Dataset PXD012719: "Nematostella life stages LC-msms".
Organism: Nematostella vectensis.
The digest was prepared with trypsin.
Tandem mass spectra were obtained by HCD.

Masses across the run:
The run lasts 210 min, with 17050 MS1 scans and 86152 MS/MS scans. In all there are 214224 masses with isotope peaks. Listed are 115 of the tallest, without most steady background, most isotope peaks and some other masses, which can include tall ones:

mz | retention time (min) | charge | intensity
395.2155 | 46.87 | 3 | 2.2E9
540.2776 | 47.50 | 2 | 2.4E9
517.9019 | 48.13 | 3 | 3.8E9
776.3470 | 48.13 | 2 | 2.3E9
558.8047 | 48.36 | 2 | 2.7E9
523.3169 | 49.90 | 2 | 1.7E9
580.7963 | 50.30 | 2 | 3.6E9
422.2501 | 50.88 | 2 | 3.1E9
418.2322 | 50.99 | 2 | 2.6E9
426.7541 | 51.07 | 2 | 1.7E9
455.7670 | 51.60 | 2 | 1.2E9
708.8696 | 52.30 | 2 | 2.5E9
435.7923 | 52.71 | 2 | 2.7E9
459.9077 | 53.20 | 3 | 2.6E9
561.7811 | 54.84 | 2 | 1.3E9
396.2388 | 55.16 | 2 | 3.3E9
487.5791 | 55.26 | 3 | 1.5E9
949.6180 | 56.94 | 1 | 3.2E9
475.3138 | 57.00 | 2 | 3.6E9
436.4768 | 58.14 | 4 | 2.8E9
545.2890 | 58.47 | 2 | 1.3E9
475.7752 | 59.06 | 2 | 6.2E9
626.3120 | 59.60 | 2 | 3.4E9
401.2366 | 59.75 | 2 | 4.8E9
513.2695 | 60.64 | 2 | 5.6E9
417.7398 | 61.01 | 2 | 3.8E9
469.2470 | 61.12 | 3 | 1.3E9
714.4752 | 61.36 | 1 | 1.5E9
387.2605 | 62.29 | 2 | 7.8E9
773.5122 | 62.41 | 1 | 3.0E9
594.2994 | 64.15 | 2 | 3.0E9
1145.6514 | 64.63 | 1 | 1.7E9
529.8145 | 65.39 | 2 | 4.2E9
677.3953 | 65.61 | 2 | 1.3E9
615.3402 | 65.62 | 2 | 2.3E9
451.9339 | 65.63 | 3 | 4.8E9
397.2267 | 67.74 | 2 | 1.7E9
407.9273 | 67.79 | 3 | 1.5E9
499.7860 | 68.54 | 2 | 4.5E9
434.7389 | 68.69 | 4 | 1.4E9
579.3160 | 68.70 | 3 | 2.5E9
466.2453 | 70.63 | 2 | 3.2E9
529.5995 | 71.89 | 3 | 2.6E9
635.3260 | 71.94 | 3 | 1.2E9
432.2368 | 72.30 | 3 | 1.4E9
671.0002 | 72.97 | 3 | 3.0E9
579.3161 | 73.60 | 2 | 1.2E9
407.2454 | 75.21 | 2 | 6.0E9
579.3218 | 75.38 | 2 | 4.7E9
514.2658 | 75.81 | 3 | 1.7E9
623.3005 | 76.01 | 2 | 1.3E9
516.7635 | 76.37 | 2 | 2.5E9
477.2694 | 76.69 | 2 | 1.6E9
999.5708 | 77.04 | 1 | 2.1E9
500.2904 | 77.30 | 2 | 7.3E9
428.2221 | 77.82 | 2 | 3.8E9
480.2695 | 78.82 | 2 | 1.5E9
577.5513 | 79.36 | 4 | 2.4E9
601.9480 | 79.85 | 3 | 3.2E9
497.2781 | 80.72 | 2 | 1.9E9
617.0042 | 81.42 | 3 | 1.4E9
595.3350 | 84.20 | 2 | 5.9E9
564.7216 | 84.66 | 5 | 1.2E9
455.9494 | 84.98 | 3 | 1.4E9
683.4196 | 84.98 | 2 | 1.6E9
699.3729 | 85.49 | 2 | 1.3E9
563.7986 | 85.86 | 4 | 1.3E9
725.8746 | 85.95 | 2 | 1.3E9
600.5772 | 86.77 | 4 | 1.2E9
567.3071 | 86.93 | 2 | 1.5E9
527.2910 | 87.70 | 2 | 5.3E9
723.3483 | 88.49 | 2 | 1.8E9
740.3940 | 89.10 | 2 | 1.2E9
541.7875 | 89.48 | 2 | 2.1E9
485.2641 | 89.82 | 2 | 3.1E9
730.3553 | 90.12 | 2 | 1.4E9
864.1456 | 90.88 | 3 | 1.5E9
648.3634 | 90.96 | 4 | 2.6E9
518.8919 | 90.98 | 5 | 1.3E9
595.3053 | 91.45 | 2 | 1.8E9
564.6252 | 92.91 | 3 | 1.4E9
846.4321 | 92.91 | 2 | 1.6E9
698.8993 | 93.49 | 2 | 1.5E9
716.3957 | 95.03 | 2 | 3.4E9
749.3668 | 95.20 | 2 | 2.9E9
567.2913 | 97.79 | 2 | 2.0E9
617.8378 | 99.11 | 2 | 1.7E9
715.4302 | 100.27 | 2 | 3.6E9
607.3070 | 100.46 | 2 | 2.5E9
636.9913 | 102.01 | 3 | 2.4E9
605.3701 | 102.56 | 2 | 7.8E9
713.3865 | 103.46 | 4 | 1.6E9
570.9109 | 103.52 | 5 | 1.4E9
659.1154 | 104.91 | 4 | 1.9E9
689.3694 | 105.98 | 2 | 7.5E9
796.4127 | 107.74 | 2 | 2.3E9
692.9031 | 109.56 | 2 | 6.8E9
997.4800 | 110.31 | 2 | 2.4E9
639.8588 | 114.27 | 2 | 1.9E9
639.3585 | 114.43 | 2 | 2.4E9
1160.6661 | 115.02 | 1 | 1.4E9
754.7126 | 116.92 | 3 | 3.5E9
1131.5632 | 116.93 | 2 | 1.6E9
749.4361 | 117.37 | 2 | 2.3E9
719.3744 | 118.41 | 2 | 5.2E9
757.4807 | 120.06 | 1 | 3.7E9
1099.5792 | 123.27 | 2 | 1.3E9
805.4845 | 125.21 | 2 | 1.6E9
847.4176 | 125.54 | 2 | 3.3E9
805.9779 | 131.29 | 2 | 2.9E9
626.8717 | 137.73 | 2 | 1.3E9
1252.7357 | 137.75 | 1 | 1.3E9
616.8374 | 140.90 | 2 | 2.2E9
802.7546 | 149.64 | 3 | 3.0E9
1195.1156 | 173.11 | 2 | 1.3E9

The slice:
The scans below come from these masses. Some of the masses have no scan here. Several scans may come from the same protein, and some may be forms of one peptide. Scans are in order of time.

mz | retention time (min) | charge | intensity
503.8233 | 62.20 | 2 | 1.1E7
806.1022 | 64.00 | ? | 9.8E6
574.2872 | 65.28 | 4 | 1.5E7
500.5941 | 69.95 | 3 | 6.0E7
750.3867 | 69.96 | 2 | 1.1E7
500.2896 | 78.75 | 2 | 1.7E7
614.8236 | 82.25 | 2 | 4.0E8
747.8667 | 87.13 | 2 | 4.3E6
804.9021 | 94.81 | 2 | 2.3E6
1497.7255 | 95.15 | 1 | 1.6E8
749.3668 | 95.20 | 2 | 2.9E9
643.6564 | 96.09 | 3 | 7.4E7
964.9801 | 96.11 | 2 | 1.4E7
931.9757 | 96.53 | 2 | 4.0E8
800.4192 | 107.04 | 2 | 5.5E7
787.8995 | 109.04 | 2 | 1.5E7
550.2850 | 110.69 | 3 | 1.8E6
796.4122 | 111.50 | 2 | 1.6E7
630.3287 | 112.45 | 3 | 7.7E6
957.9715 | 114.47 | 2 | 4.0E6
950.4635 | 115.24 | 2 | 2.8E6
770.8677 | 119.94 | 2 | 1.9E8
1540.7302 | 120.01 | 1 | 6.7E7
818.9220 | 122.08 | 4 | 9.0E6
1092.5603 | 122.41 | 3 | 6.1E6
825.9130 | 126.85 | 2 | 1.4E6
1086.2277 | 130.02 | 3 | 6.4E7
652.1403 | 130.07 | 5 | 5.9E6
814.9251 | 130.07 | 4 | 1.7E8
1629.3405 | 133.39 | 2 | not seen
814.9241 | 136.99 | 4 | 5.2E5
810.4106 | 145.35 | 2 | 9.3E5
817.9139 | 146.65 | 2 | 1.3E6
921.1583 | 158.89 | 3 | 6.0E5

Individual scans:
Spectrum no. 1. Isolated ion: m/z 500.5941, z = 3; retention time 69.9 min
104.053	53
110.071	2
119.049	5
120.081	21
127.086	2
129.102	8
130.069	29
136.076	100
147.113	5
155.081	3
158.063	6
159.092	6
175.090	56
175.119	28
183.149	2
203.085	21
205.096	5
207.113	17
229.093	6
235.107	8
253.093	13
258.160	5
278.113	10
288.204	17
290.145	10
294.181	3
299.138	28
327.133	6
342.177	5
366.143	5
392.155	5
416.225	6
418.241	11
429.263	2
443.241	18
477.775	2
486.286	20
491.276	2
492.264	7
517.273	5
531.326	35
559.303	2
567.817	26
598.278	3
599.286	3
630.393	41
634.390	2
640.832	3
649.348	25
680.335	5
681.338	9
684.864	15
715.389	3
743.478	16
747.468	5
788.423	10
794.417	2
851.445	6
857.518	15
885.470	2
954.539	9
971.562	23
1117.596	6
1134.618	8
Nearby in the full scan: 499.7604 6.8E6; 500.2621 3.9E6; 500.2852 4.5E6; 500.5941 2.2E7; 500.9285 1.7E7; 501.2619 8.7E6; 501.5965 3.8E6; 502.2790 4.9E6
Proposed sequence: MAYYNNLVLKDR
Probability: 0.99
From: Vitellogenin (NEMVEDRAFT_v1g205229, A7S177)
Fragment annotation:
  136.076 imm Y
  175.090 a2
  104.053 imm M
  630.393 y5
  531.326 y4
  175.119 y1
  299.138 int(YY-CO)
  567.817 y9^2+
  649.348 y10^2+
  971.562 y8
  203.085 b2
  486.286 y8^2+
  207.113 int(AY-CO)
  743.478 y6
  684.864 y11^2+
  857.518 y7
  418.241 y3
  290.145 y2
  278.113 int(YN)
  954.539 y8-NH3
  1134.618 y9
  235.107 int(AY)
  1117.596 y9-NH3
  327.133 int(YY)
  229.093 int(NN)
  392.155 int(YNN)
  366.143 b3
  342.177 int(NNL)
  640.832 y10-NH3^2+
  559.303 y9-NH3^2+
  429.263 y7^2+
  477.775 y8-NH3^2+

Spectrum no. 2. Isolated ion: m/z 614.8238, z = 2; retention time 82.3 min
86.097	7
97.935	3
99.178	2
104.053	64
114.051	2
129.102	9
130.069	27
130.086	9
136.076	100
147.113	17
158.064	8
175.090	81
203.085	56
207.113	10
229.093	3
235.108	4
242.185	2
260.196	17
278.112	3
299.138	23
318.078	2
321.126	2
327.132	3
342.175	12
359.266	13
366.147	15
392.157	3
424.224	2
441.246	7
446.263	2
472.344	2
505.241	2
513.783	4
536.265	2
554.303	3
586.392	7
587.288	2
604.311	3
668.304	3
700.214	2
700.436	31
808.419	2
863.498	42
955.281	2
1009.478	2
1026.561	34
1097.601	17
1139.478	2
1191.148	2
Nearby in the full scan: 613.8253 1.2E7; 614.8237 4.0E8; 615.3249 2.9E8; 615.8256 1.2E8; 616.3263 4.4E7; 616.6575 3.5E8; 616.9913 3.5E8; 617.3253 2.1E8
Relative to scan 1, the neutral mass is about 271.13 Da lighter. Shared peaks include scan 1's b2 and b3. Moved by the same mass: that scan's y3 to 147.113 (y1 here), y4 to 260.196 (y2 here), y5 to 359.266 (y3 here), y6 to 472.344 (y4 here), y7 to 586.392 (y5 here).
Proposed sequence: MAYYNNLVLK
Probability: 0.99
From: Vitellogenin (NEMVEDRAFT_v1g205229, A7S177)
Fragment annotation:
  136.076 imm Y
  175.090 a2
  104.053 imm M
  203.085 b2
  863.498 y7
  1026.561 y8
  700.436 y6
  299.138 int(YY-CO)
  260.196 y2
  147.113 y1
  1097.601 y9
  366.147 b3
  359.266 y3
  342.175 int(NNL)
  207.113 int(AY-CO)
  130.086 y1-NH3
  129.102 y1-H2O
  86.097 imm L/I
  441.246 int(NNLV)
  586.392 y5
  235.108 int(AY)
  513.783 y8^2+
  278.112 int(YN)
  327.132 int(YY)
  392.157 int(YNN)
  229.093 int(NN)
  505.241 int(YNNL)
  472.344 y4
  242.185 y2-H2O

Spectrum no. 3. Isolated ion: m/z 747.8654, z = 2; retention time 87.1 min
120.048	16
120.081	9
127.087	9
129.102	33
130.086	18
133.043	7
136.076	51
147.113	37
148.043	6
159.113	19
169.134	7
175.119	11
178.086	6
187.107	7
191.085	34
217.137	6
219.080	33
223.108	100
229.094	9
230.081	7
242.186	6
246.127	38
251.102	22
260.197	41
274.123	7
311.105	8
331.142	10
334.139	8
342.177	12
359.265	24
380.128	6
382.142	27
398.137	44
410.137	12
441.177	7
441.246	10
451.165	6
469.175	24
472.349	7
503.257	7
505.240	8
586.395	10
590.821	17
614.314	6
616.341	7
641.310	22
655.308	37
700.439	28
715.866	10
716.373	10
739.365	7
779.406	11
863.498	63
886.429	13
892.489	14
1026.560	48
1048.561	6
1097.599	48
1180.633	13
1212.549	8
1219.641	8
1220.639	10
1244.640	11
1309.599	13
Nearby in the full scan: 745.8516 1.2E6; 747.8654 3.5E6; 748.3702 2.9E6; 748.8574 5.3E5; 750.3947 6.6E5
Against scan 2, the neutral mass is about 266.08 Da heavier. Shared peaks include scan 2's y2, y3, y4, y5, y6, y7, y8 and y9. Shifted by that mass: that scan's b2 to 469.175 (b4 here).
Proposed sequence: SYM[Oxidation]AYYNNLVLK
Probability: 0.99
From: Vitellogenin (NEMVEDRAFT_v1g205229, A7S177)
Fragment annotation:
  223.108 a2
  863.498 y7
  136.076 imm Y
  1026.560 y8
  1097.599 y9
  398.137 b3
  260.197 y2
  147.113 y1
  191.085 int(M[Oxidation]A-CO)
  219.080 int(M[Oxidation]A)
  129.102 y1-H2O
  700.439 y6
  382.142 int(YM[Oxidation]A)
  469.175 b4
  359.265 y3
  251.102 b2
  130.086 y1-NH3
  1180.633 y10-CH4SO
  342.177 int(NNL)
  1244.640 y10
  716.373 precursor-CH4SO^2+ iso1
  715.866 precursor-CH4SO^2+
  441.246 int(NNLV)
  586.395 y5
  229.094 int(NN)
  311.105 int(YM[Oxidation])
  334.139 b3-CH4SO
  505.240 int(YNNL)
  441.177 a4
  472.349 y4
  380.128 b3-H2O
  451.165 b4-H2O
  242.186 y2-H2O

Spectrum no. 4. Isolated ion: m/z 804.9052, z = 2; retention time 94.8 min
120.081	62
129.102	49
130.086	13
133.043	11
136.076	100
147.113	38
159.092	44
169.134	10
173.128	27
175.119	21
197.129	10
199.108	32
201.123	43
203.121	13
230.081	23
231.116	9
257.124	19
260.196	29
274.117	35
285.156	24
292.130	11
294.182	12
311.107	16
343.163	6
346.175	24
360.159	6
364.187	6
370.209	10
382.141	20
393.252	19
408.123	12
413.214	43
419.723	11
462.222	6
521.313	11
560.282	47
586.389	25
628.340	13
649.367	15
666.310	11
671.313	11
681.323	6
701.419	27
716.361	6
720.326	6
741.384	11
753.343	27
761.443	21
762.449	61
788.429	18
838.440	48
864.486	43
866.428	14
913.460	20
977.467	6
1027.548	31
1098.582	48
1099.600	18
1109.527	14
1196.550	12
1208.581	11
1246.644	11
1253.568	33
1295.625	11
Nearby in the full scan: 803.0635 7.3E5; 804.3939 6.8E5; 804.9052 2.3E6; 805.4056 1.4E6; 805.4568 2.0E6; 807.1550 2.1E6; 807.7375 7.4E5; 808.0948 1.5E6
Compared with scan 3, the neutral mass is about 114.08 Da heavier. The peaks in common include scan 3's y1, y2 and y5.
Proposed sequence: LSYM[Oxidation]AYYN[Deamidated]NLVLK
Probability: 0.95
From: Vitellogenin (NEMVEDRAFT_v1g205229, A7S177)
Fragment annotation:
  136.076 imm Y
  129.102 y1-H2O
  1098.582 y9
  864.486 y7
  201.123 b2
  147.113 y1
  1027.548 y8
  260.196 y2
  173.128 a2
  701.419 y6
  586.389 y5
  346.175 b3-H2O
  382.141 int(YM[Oxidation]A)
  130.086 y1-NH3
  343.163 int(N[Deamidated]NL)
  364.187 b3
  681.323 b6-CH4SO

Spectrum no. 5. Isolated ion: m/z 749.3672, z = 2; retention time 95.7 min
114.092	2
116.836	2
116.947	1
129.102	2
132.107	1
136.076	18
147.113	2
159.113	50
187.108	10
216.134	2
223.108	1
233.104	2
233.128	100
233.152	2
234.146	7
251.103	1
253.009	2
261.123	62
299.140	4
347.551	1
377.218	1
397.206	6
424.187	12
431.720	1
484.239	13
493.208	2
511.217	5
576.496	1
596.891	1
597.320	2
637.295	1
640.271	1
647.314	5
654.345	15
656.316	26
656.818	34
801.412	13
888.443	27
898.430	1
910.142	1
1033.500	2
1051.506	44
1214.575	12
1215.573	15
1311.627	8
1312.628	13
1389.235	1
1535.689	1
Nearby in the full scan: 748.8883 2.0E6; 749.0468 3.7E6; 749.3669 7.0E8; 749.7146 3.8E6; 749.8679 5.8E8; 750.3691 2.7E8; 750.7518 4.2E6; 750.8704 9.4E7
Proposed sequence: SVPYYSFGLSYSK
Probability: 0.99
From: Vitellogenin (NEMVEDRAFT_v1g205229, A7S177)
Fragment annotation:
  233.128 int(PY-CO)
  261.123 int(PY)
  159.113 a2
  1051.506 y9
  656.818 y11^2+ iso1
  888.443 y8
  656.316 y11^2+
  136.076 imm Y
  654.345 y6
  1215.573 y10 iso1
  484.239 y4
  801.412 y7
  1312.628 y11 iso1
  424.187 int(PYY)
  1214.575 y10
  187.108 b2
  1311.627 y11
  234.146 y2
  397.206 y3
  511.217 int(PYYS)
  647.314 y11-H2O^2+
  129.102 y1-H2O
  597.320 y5
  147.113 y1
  1033.500 y9-H2O
  216.134 y2-H2O
  223.108 int(YS-CO)
  251.103 int(YS)

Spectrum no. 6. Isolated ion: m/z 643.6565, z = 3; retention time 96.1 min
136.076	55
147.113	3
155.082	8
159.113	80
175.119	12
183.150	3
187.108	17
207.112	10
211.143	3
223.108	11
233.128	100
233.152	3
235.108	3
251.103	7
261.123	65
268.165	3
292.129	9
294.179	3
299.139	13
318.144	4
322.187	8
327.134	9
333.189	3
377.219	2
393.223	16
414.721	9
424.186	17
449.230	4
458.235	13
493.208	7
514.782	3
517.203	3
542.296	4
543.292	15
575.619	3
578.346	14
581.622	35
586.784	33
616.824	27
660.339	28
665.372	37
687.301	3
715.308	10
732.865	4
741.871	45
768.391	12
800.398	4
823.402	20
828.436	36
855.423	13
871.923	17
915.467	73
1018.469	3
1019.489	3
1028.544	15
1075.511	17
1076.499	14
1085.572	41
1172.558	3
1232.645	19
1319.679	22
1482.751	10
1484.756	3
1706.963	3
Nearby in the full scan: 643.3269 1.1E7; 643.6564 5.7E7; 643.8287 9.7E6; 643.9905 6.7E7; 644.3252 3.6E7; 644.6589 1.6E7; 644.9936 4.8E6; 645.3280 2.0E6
Relative to scan 5, this peptide measures about 431.23 Da heavier. Shared peaks include scan 5's b2. Shifted by that mass: that scan's y1 to 578.346 (y4 here), y2 to 665.372 (y5 here), y3 to 828.436 (y6 here), y4 to 915.467 (y7 here), y5 to 1028.544 (y8 here).
Proposed sequence: SVPYYSFGLSYSK[Carbamidomethyl]AFR
Probability: 0.90
From: Vitellogenin (NEMVEDRAFT_v1g205229, A7S177)
Fragment annotation:
  233.128 int(PY-CO)
  159.113 a2
  915.467 y7
  261.123 int(PY)
  136.076 imm Y
  741.871 y12^2+
  1085.572 y9
  665.372 y5
  828.436 y6
  581.622 y14^3+
  660.339 y11^2+
  616.824 y10^2+
  1319.679 y11
  823.402 y13^2+
  1232.645 y10
  424.186 int(PYY)
  187.108 b2
  871.923 y14^2+
  393.223 y3
  543.292 y9^2+
  1028.544 y8
  578.346 y4
  458.235 y7^2+
  299.139 int(YY-CO)
  175.119 y1
  223.108 int(YS-CO)
  207.112 int(SF-CO)
  1482.751 y12
  715.308 int(PYYSFG)
  327.134 int(YY)
  414.721 y6^2+
  292.129 int(SFG)
  322.187 y2
  251.103 int(YS)
  449.230 y7-H2O^2+
  732.865 y12-H2O^2+
  514.782 y8^2+
  235.108 int(SF)
  333.189 y5^2+

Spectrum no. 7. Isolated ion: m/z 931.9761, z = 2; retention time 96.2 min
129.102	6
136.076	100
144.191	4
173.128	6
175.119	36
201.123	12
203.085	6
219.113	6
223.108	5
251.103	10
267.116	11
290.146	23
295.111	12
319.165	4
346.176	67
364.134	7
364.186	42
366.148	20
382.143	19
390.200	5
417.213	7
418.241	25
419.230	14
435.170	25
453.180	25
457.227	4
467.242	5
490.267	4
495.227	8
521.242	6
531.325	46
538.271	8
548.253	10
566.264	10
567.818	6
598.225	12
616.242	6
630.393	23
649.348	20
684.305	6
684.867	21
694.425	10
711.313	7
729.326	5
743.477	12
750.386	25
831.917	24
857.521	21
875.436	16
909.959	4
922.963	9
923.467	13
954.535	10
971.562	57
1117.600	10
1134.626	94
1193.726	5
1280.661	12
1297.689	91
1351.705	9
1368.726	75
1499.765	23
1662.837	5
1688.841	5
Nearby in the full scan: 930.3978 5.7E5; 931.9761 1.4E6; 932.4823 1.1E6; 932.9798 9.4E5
Against scan 1, this peptide measures about 363.18 Da heavier. The peaks in common include scan 1's y5, y6, y7, y8, y9, y9^2+, y10^2+ and y11^2+. Moved by the same mass: that scan's b2 to 566.264 (b5 here), b3 to 729.326 (b6 here).
Proposed sequence: LSYMAYYNNLVLKDR
Probability: 0.99
From: Vitellogenin (NEMVEDRAFT_v1g205229, A7S177)
Fragment annotation:
  136.076 imm Y
  1134.626 y9
  1297.689 y10
  1368.726 y11
  346.176 b3-H2O
  971.562 y8
  531.325 y4
  364.186 b3
  175.119 y1
  418.241 y3
  453.180 int(SYMA)
  750.386 y12^2+
  831.917 y13^2+
  630.393 y5
  290.146 y2
  1499.765 y12
  684.867 y11^2+
  857.521 y7
  649.348 y10^2+
  366.148 int(YMA)
  382.143 int(SYM)
  875.436 y14^2+
  923.467 precursor-NH3^2+
  201.123 b2
  295.111 int(YM)
  743.477 y6
  1280.661 y10-NH3
  267.116 int(YM-CO)
  1117.600 y9-NH3
  954.535 y8-NH3
  548.253 b5-H2O
  566.264 b5
  251.103 int(SY)
  1351.705 y11-NH3
  922.963 precursor-H2O^2+
  495.227 b4
  538.271 a5
  364.134 int(SYM-H2O)
  711.313 b6-H2O
  567.818 y9^2+
  173.128 a2
  203.085 int(MA)
  729.326 b6
  223.108 int(SY-CO)
  1662.837 y13
  1688.841 b14

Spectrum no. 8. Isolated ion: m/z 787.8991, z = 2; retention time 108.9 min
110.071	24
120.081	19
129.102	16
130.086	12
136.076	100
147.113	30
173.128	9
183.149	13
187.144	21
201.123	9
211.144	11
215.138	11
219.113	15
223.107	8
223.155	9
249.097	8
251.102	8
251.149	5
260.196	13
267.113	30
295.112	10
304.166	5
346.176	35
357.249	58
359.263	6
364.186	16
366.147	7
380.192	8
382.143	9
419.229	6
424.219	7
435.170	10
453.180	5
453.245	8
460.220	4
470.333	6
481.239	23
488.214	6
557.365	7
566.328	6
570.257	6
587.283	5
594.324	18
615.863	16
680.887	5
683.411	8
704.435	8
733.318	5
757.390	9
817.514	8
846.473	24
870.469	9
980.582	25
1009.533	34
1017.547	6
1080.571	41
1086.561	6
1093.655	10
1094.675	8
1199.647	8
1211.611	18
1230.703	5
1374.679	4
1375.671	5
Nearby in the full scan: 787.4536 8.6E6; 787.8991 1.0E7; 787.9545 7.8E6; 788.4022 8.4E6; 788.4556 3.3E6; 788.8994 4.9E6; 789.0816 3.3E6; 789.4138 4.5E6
Proposed sequence: LSYMAYYNN[Ammonia-loss]LVLK
Probability: 0.35
Lower-ranked matches: LSYMAYYN[Ammonia-loss]NLVLK (0.35)
From: Vitellogenin (NEMVEDRAFT_v1g205229, A7S177), if the peptide is right
Fragment annotation (first sequence):
  136.076 imm Y
  1080.571 y9
  346.176 b3-H2O
  1009.533 y8
  147.113 y1
  846.473 y7
  1211.611 y10
  129.102 y1-H2O
  364.186 b3
  260.196 y2
  130.086 y1-NH3
  173.128 a2
  201.123 b2
  382.143 int(SYM)
  683.411 y6
  366.147 int(YMA)
  424.219 int(NN[Ammonia-loss]LV)
  488.214 int(YNN[Ammonia-loss]L)
  359.263 y3
  1375.671 y11 iso1
  453.180 int(SYMA)
  1374.679 y11

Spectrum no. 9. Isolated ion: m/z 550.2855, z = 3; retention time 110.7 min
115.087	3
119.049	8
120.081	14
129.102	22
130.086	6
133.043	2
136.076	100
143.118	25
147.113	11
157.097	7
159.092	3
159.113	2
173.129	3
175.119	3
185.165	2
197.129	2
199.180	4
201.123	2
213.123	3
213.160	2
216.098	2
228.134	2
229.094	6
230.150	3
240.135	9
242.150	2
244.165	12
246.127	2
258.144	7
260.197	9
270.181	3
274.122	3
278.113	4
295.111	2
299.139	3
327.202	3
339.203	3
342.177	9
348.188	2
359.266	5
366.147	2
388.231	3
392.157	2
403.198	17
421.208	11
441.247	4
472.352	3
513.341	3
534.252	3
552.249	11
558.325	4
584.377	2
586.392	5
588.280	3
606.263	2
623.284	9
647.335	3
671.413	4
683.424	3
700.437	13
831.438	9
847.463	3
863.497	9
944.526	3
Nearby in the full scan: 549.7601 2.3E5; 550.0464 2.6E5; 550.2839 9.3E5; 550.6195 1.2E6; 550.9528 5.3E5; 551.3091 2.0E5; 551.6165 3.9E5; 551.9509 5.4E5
Against scan 2, this peptide measures about 420.20 Da heavier. Recurring here: scan 2's y1, y2, y3, y4, y5, y6 and y7. Shifted by that mass: that scan's b2 to 623.284 (b5 here).
Proposed sequence: [Carbamidomethyl]-LSYMAYYNNLVLK
Probability: 0.70
From: Vitellogenin (NEMVEDRAFT_v1g205229, A7S177), if the peptide is right
Fragment annotation:
  136.076 imm Y
  143.118 a1
  129.102 y1-H2O
  403.198 b3-H2O
  700.437 y6
  147.113 y1
  552.249 b4
  421.208 b3
  863.497 y7
  240.135 b2-H2O
  260.197 y2
  623.284 b5
  342.177 int(NNL)
  258.144 b2
  130.086 y1-NH3
  229.094 int(NN)
  359.266 y3
  586.392 y5
  441.247 int(NNLV)
  278.113 int(YN)
  327.202 int(NLV)
  472.352 y4
  230.150 a2
  366.147 int(YMA)
  228.134 int(NL)
  392.157 int(YNN)
  185.165 int(LV-CO)
  295.111 int(YM)
  213.160 int(LV)

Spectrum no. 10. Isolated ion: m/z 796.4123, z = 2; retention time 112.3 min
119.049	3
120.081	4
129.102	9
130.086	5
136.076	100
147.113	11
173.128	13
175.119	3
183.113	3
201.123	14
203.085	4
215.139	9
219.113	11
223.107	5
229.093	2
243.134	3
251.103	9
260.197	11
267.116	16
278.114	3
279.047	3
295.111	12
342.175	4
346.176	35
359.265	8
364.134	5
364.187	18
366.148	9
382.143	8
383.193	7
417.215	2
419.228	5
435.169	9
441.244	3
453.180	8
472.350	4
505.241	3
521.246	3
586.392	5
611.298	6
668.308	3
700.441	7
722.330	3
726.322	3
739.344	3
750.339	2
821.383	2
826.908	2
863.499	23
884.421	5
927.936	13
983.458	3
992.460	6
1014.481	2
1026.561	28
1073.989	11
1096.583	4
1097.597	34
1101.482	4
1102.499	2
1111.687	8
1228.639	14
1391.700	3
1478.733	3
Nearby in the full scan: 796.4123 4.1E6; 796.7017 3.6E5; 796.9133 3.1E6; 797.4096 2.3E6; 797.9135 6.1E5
Relative to scan 7, the neutral mass is about 271.13 Da lighter. The peaks in common include that scan's b2 and b3. Moved by the same mass: scan 7's y3 to 147.113 (y1 here), y4 to 260.197 (y2 here), y5 to 359.265 (y3 here), y6 to 472.350 (y4 here), y7 to 586.392 (y5 here).
Proposed sequence: LSYMAYYNNLVLK
Probability: 0.99
From: Vitellogenin (NEMVEDRAFT_v1g205229, A7S177)
Fragment annotation:
  136.076 imm Y
  346.176 b3-H2O
  1097.597 y9
  1026.561 y8
  863.499 y7
  364.187 b3
  267.116 int(YM-CO)
  201.123 b2
  1228.639 y10
  173.128 a2
  295.111 int(YM)
  147.113 y1
  260.197 y2
  129.102 y1-H2O
  366.148 int(YMA)
  251.103 int(SY)
  453.180 int(SYMA)
  359.265 y3
  382.143 int(SYM)
  700.441 y6
  130.086 y1-NH3
  364.134 int(SYM-H2O)
  586.392 y5
  223.107 int(SY-CO)
  472.350 y4
  342.175 int(NNL)
  203.085 int(MA)
  1391.700 y11
  505.241 int(YNNL)
  183.113 b2-H2O
  441.244 int(NNLV)
  278.114 int(YN)
  1478.733 y12
  229.093 int(NN)

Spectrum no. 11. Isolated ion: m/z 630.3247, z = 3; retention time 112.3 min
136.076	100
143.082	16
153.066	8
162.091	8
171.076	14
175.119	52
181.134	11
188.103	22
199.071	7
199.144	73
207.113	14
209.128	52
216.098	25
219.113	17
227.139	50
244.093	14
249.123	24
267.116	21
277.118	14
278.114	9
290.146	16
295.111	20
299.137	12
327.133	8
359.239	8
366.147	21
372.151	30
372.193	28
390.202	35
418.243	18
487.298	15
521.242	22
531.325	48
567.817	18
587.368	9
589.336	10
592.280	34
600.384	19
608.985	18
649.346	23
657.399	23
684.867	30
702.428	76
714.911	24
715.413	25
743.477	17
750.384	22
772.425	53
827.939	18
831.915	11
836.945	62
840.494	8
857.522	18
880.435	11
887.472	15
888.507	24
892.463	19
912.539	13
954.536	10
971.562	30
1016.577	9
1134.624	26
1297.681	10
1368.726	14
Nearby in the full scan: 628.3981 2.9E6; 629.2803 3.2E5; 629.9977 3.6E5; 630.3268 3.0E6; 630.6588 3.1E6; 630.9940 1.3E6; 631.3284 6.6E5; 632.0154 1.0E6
Compared with scan 7, the neutral mass is about 26.01 Da heavier. Shared peaks include that scan's y9, y9^2+, y10, y10^2+, y11, y11^2+, y12^2+ and y13^2+. Moved by the same mass: scan 7's b2 to 227.139, b3 to 390.202, b4 to 521.242, b5 to 592.280.
Proposed sequence: [Delta:H(2)C(2)]-LSYMAYYNNLVLKDR
Probability: 0.90
From: Vitellogenin (NEMVEDRAFT_v1g205229, A7S177)
Fragment annotation:
  136.076 imm Y
  199.144 a2
  175.119 y1
  209.128 b2-H2O
  227.139 b2
  531.325 y4
  390.202 b3
  592.280 b5
  684.867 y11^2+
  971.562 y8
  372.193 b3-H2O
  1134.624 y9
  649.346 y10^2+
  521.242 b4
  750.384 y12^2+
  366.147 int(YMA)
  267.116 int(YM-CO)
  295.111 int(YM)
  857.522 y7
  567.817 y9^2+
  418.243 y3
  743.477 y6
  290.146 y2
  1368.726 y11
  299.137 int(YY-CO)
  831.915 y13^2+
  1297.681 y10
  954.536 y8-NH3
  278.114 int(YN)
  840.494 y7-NH3
  327.133 int(YY)

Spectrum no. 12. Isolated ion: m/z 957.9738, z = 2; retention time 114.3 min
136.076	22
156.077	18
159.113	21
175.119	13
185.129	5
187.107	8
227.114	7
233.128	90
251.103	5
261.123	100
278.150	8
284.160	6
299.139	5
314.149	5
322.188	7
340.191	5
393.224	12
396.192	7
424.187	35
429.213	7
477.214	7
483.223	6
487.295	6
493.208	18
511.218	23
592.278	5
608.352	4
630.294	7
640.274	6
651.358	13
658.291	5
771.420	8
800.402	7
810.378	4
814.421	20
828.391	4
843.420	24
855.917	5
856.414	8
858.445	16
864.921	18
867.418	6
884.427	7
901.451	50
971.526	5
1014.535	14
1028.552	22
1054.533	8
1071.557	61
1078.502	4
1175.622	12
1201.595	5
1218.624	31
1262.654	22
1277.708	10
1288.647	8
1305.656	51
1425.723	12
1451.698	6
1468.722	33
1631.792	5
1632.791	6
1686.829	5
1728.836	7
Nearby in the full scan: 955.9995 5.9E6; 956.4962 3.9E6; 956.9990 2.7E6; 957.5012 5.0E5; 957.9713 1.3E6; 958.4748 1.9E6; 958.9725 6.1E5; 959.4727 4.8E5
Relative to scan 6, the neutral mass is about 14.01 Da lighter. Shared peaks include scan 6's b2, y1, y2 and y3. Moved by the same mass: that scan's y5 to 651.358, y6 to 814.421, y7 to 901.451, y8 to 1014.535, y9 to 1071.557.
Proposed sequence: SVPYYSFGLSYSK[Carbamyl]AFR
Probability: 0.85
From: Vitellogenin (NEMVEDRAFT_v1g205229, A7S177)
Fragment annotation:
  261.123 int(PY)
  233.128 int(PY-CO)
  1071.557 y9
  1305.656 y11
  901.451 y7
  424.187 int(PYY)
  1468.722 y12
  1218.624 y10
  511.218 int(PYYS)
  136.076 imm Y
  159.113 a2
  814.421 y6
  864.921 y14^2+
  1014.535 y8
  175.119 y1
  651.358 y5
  393.224 y3
  1054.533 y9-NH3
  856.414 y14-NH3^2+
  187.107 b2
  322.188 y2
  884.427 y7-NH3
  429.213 b4-H2O
  1728.836 y14
  284.160 b3
  1632.791 y13 iso1
  1451.698 y12-NH3
  855.917 y14-H2O^2+
  658.291 int(PYYSF)
  592.278 b5-H2O
  251.103 int(YS)
  1201.595 y10-NH3
  1631.792 y13

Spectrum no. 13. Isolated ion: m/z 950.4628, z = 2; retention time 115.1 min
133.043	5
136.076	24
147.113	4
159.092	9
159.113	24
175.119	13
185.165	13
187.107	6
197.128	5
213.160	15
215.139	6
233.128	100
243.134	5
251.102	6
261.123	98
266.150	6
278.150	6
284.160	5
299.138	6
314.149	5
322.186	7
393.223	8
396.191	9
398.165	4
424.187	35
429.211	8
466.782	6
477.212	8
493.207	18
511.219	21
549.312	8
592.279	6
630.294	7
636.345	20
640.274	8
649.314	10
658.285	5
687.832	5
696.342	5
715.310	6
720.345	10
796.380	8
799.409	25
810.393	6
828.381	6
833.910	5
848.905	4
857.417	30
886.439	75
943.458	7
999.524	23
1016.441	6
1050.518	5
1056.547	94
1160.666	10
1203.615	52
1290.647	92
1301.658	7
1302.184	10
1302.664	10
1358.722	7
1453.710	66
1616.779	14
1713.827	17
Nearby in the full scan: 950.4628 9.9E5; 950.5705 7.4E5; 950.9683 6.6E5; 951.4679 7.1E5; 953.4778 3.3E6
Relative to scan 6, the neutral mass is about 29.04 Da lighter. Recurring here: scan 6's b2, y1, y2 and y3. Moved by the same mass: that scan's y4 to 549.312, y5 to 636.345, y6 to 799.409, y7 to 886.439, y8 to 999.524.
Proposed sequence: SVPYYSFGLSYSK[Formyl]AFR
Probability: 0.90
From: Vitellogenin (NEMVEDRAFT_v1g205229, A7S177)
Fragment annotation:
  233.128 int(PY-CO)
  261.123 int(PY)
  1056.547 y9
  1290.647 y11
  886.439 y7
  1453.710 y12
  1203.615 y10
  424.187 int(PYY)
  857.417 y14^2+
  799.409 y6
  136.076 imm Y
  159.113 a2
  999.524 y8
  511.219 int(PYYS)
  636.345 y5
  1713.827 y14
  1616.779 y13
  175.119 y1
  393.223 y3
  429.211 b4-H2O
  549.312 y4
  322.186 y2
  187.107 b2
  715.310 int(PYYSFG)
  592.279 b5-H2O
  251.102 int(YS)
  266.150 b3-H2O
  197.128 int(VP)
  658.285 int(PYYSF)
  284.160 b3
  848.905 y14-NH3^2+

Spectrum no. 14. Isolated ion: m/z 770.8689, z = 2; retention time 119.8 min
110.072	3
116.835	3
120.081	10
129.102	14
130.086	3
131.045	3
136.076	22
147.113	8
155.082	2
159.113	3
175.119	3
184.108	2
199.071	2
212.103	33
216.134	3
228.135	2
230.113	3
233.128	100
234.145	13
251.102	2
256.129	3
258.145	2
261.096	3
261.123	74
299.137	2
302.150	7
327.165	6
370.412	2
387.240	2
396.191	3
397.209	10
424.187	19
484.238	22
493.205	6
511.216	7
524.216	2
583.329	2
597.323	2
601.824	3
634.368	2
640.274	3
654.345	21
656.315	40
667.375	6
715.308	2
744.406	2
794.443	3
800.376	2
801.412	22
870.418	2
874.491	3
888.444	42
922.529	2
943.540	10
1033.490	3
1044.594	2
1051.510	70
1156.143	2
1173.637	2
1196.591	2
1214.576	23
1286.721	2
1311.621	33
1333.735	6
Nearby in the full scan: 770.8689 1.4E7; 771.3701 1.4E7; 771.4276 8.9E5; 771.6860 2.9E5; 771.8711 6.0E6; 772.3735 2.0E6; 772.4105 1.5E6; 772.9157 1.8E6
Compared with scan 5, the neutral mass is about 43.00 Da heavier. The peaks in common include scan 5's y5, y6, y7, y8, y9, y10, y11 and y11^2+. Moved by the same mass: scan 5's b2 to 230.113.
Proposed sequence: [Carbamyl]-SVPYYSFGLSYSK
Probability: 0.85
From: Vitellogenin (NEMVEDRAFT_v1g205229, A7S177)
Fragment annotation:
  233.128 int(PY-CO)
  261.123 int(PY)
  1051.510 y9
  888.444 y8
  656.315 y11^2+
  212.103 b2-H2O
  1311.621 y11
  1214.576 y10
  484.238 y4
  801.412 y7
  136.076 imm Y
  654.345 y6
  424.187 int(PYY)
  129.102 y1-H2O
  234.145 y2
  397.209 y3
  120.081 imm F
  147.113 y1
  511.216 int(PYYS)
  327.165 b3
  1033.490 y9-H2O
  230.113 b2
  130.086 y1-NH3
  131.045 b1
  216.134 y2-H2O
  715.308 int(PYYSFG)
  251.102 int(YS)
  597.323 y5
  258.145 int(GLS)

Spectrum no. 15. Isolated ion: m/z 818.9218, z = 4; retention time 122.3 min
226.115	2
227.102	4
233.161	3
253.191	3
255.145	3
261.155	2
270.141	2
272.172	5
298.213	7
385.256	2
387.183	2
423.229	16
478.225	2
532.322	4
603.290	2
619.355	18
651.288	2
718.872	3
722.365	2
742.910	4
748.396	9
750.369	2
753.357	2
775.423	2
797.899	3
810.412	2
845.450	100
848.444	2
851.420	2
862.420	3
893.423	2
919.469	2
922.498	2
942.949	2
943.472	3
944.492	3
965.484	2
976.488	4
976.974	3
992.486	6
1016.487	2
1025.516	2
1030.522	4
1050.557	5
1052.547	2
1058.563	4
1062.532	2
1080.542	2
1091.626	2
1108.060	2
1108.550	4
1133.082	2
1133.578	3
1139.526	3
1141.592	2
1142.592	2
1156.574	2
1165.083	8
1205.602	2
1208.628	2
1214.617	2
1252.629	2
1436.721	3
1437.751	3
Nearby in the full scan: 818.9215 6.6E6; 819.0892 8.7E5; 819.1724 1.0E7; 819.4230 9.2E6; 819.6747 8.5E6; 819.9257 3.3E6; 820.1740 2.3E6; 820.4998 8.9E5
Proposed sequence: LAIFSDKFQTGLDLEFNKM[Oxidation]NVPESFLPR
Probability: 0.99
From: Vitellogenin (NEMVEDRAFT_v1g205229, A7S177)
Fragment annotation:
  845.450 y7
  619.355 y5
  423.229 y7^2+
  748.396 y6
  1165.083 b20^2+
  298.213 b3
  992.486 y25^3+
  272.172 y2
  1050.557 b9
  227.102 int(PE)
  1058.563 y9
  532.322 b5
  976.488 y16^2+
  1133.578 b10-H2O
  718.872 b13^2+
  797.899 y13^2+
  1436.721 b13
  255.145 y2-NH3
  862.420 y14^2+
  943.472 y24^3+
  385.256 y3
  1214.617 b21^2+
  1208.628 b11
  1205.602 y10
  1025.516 b18-H2O^2+
  922.498 b8
  1052.547 y18-H2O^2+
  1108.060 b19^2+
  1156.574 b20-NH3^2+
  1142.592 y10-CH4SO iso1
  1141.592 y10-CH4SO
  775.423 b7

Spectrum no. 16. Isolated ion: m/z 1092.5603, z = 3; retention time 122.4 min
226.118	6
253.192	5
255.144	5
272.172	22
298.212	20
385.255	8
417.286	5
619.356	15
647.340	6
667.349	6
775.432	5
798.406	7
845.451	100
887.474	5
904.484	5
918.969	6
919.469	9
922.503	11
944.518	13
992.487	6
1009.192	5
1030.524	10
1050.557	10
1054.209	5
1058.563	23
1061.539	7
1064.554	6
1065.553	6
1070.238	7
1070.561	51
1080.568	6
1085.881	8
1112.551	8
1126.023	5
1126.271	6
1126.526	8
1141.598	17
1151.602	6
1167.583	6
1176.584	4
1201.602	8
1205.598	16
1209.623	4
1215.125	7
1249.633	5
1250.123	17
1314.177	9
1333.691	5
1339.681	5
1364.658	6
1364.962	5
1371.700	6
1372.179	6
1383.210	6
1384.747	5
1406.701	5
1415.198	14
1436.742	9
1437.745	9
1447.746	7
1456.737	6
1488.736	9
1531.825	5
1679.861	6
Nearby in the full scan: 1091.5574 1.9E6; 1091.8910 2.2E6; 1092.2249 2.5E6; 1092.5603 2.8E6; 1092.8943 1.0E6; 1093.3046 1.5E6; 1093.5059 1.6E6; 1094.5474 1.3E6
Proposed sequence: LAIFSDKFQTGLDLEFN[Deamidated]KM[Oxidation]NVPESFLPR via the M+2 peak
Probability: 0.85
From: Vitellogenin (NEMVEDRAFT_v1g205229, A7S177)
Fragment annotation:
  845.451 y7
  1070.561 precursor-CH4SO^3+
  1058.563 y9
  272.172 y2
  298.212 b3
  1250.123 y21^2+
  1141.598 y10-CH4SO
  1205.598 y10
  619.356 y5
  1415.198 y24^2+
  944.518 y8
  922.503 b8
  1050.557 b9
  1488.736 y25^2+
  1437.745 b13 iso1
  919.469 y15^2+
  1436.742 b13
  1085.881 precursor-H2O^3+
  385.255 y3
  1112.551 y19^2+
  798.406 y13^2+
  647.340 b6
  1167.583 y20-H2O^2+
  667.349 y11^2+
  1151.602 b10
  775.432 b7
  1531.825 b14-H2O
  1333.691 y11
  255.144 y2-NH3
  904.484 b8-H2O
  1176.584 y20^2+

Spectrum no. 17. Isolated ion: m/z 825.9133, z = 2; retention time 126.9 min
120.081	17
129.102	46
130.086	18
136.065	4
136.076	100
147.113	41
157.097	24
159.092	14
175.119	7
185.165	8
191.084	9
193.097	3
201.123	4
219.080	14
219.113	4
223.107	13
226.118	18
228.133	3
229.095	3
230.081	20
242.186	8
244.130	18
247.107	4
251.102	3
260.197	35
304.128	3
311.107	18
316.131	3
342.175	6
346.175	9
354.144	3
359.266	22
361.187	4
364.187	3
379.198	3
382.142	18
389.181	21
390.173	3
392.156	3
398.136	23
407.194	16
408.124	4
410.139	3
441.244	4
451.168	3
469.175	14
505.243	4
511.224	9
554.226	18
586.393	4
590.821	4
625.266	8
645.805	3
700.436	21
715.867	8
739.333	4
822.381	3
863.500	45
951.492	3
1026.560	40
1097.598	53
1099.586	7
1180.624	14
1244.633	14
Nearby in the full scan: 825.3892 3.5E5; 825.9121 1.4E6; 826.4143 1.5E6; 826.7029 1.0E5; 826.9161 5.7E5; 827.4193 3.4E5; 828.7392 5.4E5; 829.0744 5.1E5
Against scan 4, this peptide measures about 42.02 Da heavier. Shared peaks include scan 4's y1, y2 and y5.
Proposed sequence: [Carbamyl]-LSYM[Oxidation]AYYNNLVLK
Probability: 0.90
From: Vitellogenin (NEMVEDRAFT_v1g205229, A7S177)
Fragment annotation:
  136.076 imm Y
  1097.598 y9
  129.102 a1
  863.500 y7
  147.113 y1
  1026.560 y8
  260.197 y2
  157.097 b1
  398.136 int(SYM[Oxidation])
  359.266 y3
  389.181 b3-H2O
  700.436 y6
  130.086 y1-NH3
  244.130 b2
  311.107 int(YM[Oxidation])
  226.118 b2-H2O
  382.142 int(YM[Oxidation]A)
  554.226 b4
  407.194 b3
  469.175 int(SYM[Oxidation]A)
  1244.633 y10
  219.080 int(M[Oxidation]A)
  223.107 int(SY-CO)
  191.084 int(M[Oxidation]A-CO)
  625.266 b5
  242.186 y2-H2O
  342.175 int(NNL)
  505.243 int(YNNL)
  586.393 y5
  441.244 int(NNLV)
  251.102 int(SY)
  228.133 int(NL)
  229.095 int(NN)
  379.198 a3
  392.156 int(YNN)

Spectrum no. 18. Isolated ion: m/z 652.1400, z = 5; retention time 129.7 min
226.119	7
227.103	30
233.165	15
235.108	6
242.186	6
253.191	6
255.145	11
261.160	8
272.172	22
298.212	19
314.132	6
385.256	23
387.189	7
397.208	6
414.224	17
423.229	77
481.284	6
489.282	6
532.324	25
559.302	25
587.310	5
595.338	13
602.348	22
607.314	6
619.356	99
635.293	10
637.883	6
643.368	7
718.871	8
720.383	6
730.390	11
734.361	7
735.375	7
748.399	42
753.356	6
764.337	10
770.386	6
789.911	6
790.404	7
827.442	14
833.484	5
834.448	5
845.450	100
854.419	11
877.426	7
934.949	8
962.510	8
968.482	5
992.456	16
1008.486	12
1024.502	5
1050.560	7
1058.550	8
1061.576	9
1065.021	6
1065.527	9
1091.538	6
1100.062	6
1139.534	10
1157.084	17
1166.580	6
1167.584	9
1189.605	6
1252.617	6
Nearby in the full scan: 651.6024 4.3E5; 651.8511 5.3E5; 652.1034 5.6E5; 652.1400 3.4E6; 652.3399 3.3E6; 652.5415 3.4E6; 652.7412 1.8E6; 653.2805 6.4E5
Compared with scan 15, the neutral mass is about 15.99 Da lighter. Recurring here: that scan's b9, b13^2+, y2, y3, y5, y6, y7 and y7^2+. Moved by the same mass, divided by the ion's charge: that scan's b19^2+ to 1100.062, b20^2+ to 1157.084, y10 to 1189.605, y13^2+ to 789.911, y16^2+ to 968.482.
Proposed sequence: LAIFSDKFQTGLDLEFNKMNVPESFLPR
Probability: 0.99
From: Vitellogenin (NEMVEDRAFT_v1g205229, A7S177)
Fragment annotation:
  845.450 y7
  619.356 y5
  423.229 y7^2+
  748.399 y6
  227.103 int(PE)
  532.324 y4
  385.256 y3
  272.172 y2
  298.212 b3
  414.224 y7-H2O^2+
  1157.084 b20^2+
  233.165 int(IF-CO)
  827.442 y7-H2O
  255.145 y2-NH3
  730.390 y6-H2O
  718.871 b13^2+
  261.160 int(IF)
  387.189 int(TGLD)
  1050.560 b9
  789.911 y13^2+
  1091.538 b19-NH3^2+
  314.132 int(PES)
  235.108 int(FS)
  1100.062 b19^2+
  1189.605 y10
  968.482 y16^2+

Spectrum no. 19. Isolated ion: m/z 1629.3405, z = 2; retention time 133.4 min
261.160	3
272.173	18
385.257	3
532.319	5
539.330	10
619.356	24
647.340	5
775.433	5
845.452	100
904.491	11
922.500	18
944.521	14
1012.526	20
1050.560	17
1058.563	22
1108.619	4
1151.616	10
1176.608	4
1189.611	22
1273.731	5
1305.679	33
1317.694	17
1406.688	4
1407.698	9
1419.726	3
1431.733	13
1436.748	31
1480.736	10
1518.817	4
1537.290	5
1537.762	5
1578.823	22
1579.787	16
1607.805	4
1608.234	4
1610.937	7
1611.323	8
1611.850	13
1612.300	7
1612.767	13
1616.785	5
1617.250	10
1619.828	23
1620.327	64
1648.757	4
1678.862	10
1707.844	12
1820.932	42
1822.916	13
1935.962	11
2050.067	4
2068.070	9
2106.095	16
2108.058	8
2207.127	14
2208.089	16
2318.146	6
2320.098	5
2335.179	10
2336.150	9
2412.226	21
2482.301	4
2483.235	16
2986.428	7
Proposed sequence: LAIFSDKFQTGLDLEFNKMNVPESFLPR via the M+1 peak
Probability: 0.99
From: Vitellogenin (NEMVEDRAFT_v1g205229, A7S177)
Fragment annotation:
  845.452 y7
  1620.327 precursor-NH3^2+
  1820.932 y15
  1305.679 y22^2+
  1436.748 b13
  619.356 y5
  1619.828 precursor-H2O^2+
  1578.823 y13
  1058.563 y9
  1189.611 y10
  2412.226 b21
  922.500 b8
  272.173 y2
  1317.694 y11
  1050.560 b9
  2106.095 y18
  944.521 y8
  2207.127 y19
  1431.733 y12
  1707.844 y14
  1935.962 y16
  904.491 b8-H2O
  2335.179 y20
  1678.862 b15
  1151.616 b10
  2068.070 b18
  2318.146 y20-NH3
  775.433 b7
  532.319 b5
  647.340 b6
  1406.688 y24^2+
  2050.067 b18-H2O
  1419.726 b13-NH3
  261.160 int(IF)
  385.257 y3

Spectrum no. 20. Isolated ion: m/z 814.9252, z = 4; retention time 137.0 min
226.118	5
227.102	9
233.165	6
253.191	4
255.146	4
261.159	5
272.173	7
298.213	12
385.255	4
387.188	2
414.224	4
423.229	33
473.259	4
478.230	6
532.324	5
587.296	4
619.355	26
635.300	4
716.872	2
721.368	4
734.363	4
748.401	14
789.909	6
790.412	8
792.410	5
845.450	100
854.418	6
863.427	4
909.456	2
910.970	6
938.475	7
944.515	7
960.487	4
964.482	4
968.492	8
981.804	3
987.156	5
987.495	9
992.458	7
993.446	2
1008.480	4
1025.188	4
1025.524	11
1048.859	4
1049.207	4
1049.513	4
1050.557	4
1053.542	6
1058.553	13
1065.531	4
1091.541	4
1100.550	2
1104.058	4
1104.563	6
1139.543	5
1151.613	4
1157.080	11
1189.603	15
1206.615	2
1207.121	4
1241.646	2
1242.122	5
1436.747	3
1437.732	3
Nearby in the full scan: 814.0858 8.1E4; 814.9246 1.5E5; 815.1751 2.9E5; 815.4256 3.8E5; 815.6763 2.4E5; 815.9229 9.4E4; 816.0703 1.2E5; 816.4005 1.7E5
Same neutral mass as scan 18, in a different charge state, but 7 min later. The peaks in common include that scan's y3, y5, y6, y7, y7^2+, y10, y13^2+ and y16^2+.
Proposed sequence: LAIFSDKFQTGLDLEFNKMNVPESFLPR
Probability: 0.99
From: Vitellogenin (NEMVEDRAFT_v1g205229, A7S177)
Fragment annotation:
  845.450 y7
  423.229 y7^2+
  619.355 y5
  1189.603 y10
  748.401 y6
  1058.553 y9
  298.213 b3
  1157.080 b20^2+
  1025.524 b18-H2O^2+
  987.495 y25^3+ iso1
  227.102 int(PE)
  968.492 y16^2+
  790.412 y13^2+ iso1
  944.515 y8
  272.173 y2
  910.970 y15^2+
  1104.563 y19^2+ iso1
  233.165 int(IF-CO)
  789.909 y13^2+
  854.418 y14^2+
  1053.542 y18^2+
  478.230 int(FSDK)
  532.324 b5
  261.159 int(IF)
  987.156 y25^3+
  1207.121 b21^2+ iso1
  1050.557 b9
  385.255 y3
  414.224 y7-H2O^2+
  1104.058 y19^2+
  255.146 y2-NH3
  1091.541 b19-NH3^2+
  1151.613 b10
  1436.747 b13
  387.188 int(TGLD)
  1206.615 b21^2+
  1241.646 y21^2+

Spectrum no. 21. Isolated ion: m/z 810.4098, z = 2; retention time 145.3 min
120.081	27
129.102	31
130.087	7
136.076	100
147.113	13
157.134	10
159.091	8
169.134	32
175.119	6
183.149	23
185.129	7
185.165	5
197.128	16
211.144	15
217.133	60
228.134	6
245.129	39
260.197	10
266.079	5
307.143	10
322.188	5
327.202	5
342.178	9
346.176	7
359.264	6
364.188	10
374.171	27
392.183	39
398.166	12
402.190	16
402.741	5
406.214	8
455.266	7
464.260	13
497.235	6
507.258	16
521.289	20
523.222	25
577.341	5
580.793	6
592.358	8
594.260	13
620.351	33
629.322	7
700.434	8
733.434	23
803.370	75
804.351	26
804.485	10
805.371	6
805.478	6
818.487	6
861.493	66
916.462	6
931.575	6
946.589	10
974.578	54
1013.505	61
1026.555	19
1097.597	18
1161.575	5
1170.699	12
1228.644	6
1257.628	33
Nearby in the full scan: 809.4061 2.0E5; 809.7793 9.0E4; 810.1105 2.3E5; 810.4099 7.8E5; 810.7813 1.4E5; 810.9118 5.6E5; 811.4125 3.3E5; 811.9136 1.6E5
Compared with scan 10, this peptide measures about 28.00 Da heavier. The peaks in common include that scan's y1, y2, y3, y6, y8, y9 and y10. Shifted by that mass: scan 10's b3 to 392.183.
Proposed sequence: [Formyl]-LSYMAYYNNLVLK
Probability: 0.85
From: Vitellogenin (NEMVEDRAFT_v1g205229, A7S177)
Fragment annotation:
  136.076 imm Y
  392.183 b3
  129.102 y1-H2O
  374.171 b3-H2O
  523.222 b4
  1026.555 y8
  1097.597 y9
  147.113 y1
  594.260 b5
  364.188 a3
  260.197 y2
  342.178 int(NNL)
  700.434 y6
  130.087 y1-NH3
  1228.644 y10
  359.264 y3
  327.202 int(NLV)

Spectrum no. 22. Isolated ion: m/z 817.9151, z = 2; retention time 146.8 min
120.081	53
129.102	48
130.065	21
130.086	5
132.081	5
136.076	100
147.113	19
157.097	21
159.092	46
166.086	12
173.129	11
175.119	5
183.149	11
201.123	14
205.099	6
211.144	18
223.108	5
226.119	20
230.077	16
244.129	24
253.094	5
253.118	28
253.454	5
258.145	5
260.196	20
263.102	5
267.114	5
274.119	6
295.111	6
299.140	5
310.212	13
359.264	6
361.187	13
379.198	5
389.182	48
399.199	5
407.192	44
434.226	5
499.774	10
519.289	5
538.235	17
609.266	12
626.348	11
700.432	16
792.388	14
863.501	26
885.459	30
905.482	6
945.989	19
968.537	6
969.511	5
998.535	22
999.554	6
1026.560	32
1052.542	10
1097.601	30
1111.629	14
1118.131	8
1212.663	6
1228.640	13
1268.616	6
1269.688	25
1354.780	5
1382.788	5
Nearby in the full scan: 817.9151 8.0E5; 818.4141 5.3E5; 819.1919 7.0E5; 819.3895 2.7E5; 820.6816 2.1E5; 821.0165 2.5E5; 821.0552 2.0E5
Relative to scan 17, the neutral mass is about 16.00 Da lighter. Shared peaks include that scan's b3, y1, y2, y3, y6, y7, y8 and y9. Shifted by that mass: that scan's b4 to 538.235, b5 to 609.266, y10 to 1228.640.
Proposed sequence: [Carbamyl]-LSYMAYYNNLVLK
Probability: 0.90
From: Vitellogenin (NEMVEDRAFT_v1g205229, A7S177)
Fragment annotation:
  136.076 imm Y
  129.102 a1
  389.182 b3-H2O
  407.192 b3
  1026.560 y8
  1097.601 y9
  863.501 y7
  244.129 b2
  157.097 b1
  260.196 y2
  226.119 b2-H2O
  147.113 y1
  538.235 b4
  700.432 y6
  1228.640 y10
  609.266 b5
  359.264 y3
  295.111 int(YM)
  130.086 y1-NH3
  379.198 a3
  267.114 int(YM-CO)

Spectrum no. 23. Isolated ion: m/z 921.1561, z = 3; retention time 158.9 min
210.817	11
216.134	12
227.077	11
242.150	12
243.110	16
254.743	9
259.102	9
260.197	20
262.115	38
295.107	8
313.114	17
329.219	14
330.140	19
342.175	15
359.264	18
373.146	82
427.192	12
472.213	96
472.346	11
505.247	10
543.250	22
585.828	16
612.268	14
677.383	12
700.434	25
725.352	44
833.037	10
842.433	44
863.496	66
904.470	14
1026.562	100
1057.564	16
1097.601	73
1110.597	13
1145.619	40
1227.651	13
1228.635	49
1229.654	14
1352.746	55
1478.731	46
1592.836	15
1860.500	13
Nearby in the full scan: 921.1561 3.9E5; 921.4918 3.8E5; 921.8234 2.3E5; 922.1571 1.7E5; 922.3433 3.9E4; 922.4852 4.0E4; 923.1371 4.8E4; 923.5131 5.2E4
Compared with scan 22, this peptide measures about 1126.63 Da heavier. The peaks in common include that scan's y2, y3, y6, y7, y8, y9 and y10.
Proposed sequence: [Carbamyl]-SNQVASLVISKLSYMAYYNNLVLK
Probability: 0.90
From: Vitellogenin (NEMVEDRAFT_v1g205229, A7S177)
Fragment annotation:
  1026.562 y8
  472.213 b4
  373.146 b3
  1097.601 y9
  863.496 y7
  1352.746 b13-H2O
  1228.635 y10
  1478.731 y12
  725.352 b7-H2O
  842.433 b8
  1145.619 y20^2+
  700.434 y6
  543.250 b5
  260.197 y2
  359.264 y3
  243.110 int(NQ)
  585.828 b11^2+
  342.175 int(NQV)
  329.219 int(ISK)
  612.268 b6-H2O
  216.134 int(SK)
  227.077 b2-H2O
  472.346 y4

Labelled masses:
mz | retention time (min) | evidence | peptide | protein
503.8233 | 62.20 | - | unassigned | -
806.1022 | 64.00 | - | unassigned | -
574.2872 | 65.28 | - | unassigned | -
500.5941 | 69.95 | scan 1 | MAYYNNLVLKDR | Vitellogenin (A7S177)
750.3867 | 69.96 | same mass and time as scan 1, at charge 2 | MAYYNNLVLKDR | Vitellogenin (A7S177)
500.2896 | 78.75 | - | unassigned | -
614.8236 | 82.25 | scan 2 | MAYYNNLVLK | Vitellogenin (A7S177)
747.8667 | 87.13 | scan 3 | SYM[Oxidation]AYYNNLVLK | Vitellogenin (A7S177)
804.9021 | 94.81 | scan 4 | LSYM[Oxidation]AYYN[Deamidated]NLVLK | Vitellogenin (A7S177)
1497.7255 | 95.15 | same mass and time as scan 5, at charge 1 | SVPYYSFGLSYSK | Vitellogenin (A7S177)
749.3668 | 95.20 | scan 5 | SVPYYSFGLSYSK | Vitellogenin (A7S177)
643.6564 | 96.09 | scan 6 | SVPYYSFGLSYSK[Carbamidomethyl]AFR | Vitellogenin (A7S177)
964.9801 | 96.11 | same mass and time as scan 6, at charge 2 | SVPYYSFGLSYSK[Carbamidomethyl]AFR | Vitellogenin (A7S177)
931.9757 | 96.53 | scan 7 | LSYMAYYNNLVLKDR | Vitellogenin (A7S177)
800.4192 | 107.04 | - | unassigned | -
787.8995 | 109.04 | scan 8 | LSYMAYYNN[Ammonia-loss]LVLK (only a guess) | Vitellogenin (A7S177), if the peptide is right
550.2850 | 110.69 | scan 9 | [Carbamidomethyl]-LSYMAYYNNLVLK (uncertain) | Vitellogenin (A7S177), if the peptide is right
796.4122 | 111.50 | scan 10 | LSYMAYYNNLVLK | Vitellogenin (A7S177)
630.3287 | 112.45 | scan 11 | [Delta:H(2)C(2)]-LSYMAYYNNLVLKDR | Vitellogenin (A7S177)
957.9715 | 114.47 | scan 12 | SVPYYSFGLSYSK[Carbamyl]AFR | Vitellogenin (A7S177)
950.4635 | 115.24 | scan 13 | SVPYYSFGLSYSK[Formyl]AFR | Vitellogenin (A7S177)
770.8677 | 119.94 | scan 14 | [Carbamyl]-SVPYYSFGLSYSK | Vitellogenin (A7S177)
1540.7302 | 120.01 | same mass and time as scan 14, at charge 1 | [Carbamyl]-SVPYYSFGLSYSK | Vitellogenin (A7S177)
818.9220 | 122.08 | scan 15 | LAIFSDKFQTGLDLEFNKM[Oxidation]NVPESFLPR | Vitellogenin (A7S177)
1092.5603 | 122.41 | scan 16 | LAIFSDKFQTGLDLEFN[Deamidated]KM[Oxidation]NVPESFLPR via the M+2 peak | Vitellogenin (A7S177)
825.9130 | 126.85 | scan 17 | [Carbamyl]-LSYM[Oxidation]AYYNNLVLK | Vitellogenin (A7S177)
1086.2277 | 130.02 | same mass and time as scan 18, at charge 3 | LAIFSDKFQTGLDLEFNKMNVPESFLPR | Vitellogenin (A7S177)
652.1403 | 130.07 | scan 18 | LAIFSDKFQTGLDLEFNKMNVPESFLPR | Vitellogenin (A7S177)
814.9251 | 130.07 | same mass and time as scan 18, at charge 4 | LAIFSDKFQTGLDLEFNKMNVPESFLPR | Vitellogenin (A7S177)
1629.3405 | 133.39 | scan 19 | LAIFSDKFQTGLDLEFNKMNVPESFLPR via the M+1 peak | Vitellogenin (A7S177)
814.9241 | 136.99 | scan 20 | LAIFSDKFQTGLDLEFNKMNVPESFLPR | Vitellogenin (A7S177)
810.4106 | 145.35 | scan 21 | [Formyl]-LSYMAYYNNLVLK | Vitellogenin (A7S177)
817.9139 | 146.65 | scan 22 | [Carbamyl]-LSYMAYYNNLVLK | Vitellogenin (A7S177)
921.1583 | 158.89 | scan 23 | [Carbamyl]-SNQVASLVISKLSYMAYYNNLVLK | Vitellogenin (A7S177)

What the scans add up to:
- Scans 1, 2, 3, 4, 5, 6, 7, 10, 11, 12, 13, 14, 15, 16, 17, 18, 19, 20, 21, 22 and 23: 9 peptides of Vitellogenin (NEMVEDRAFT_v1g205229, A7S177). These scans cover residues 666-691 and 701-744 of its 1488 residues. Scans 8 and 9 may belong here too.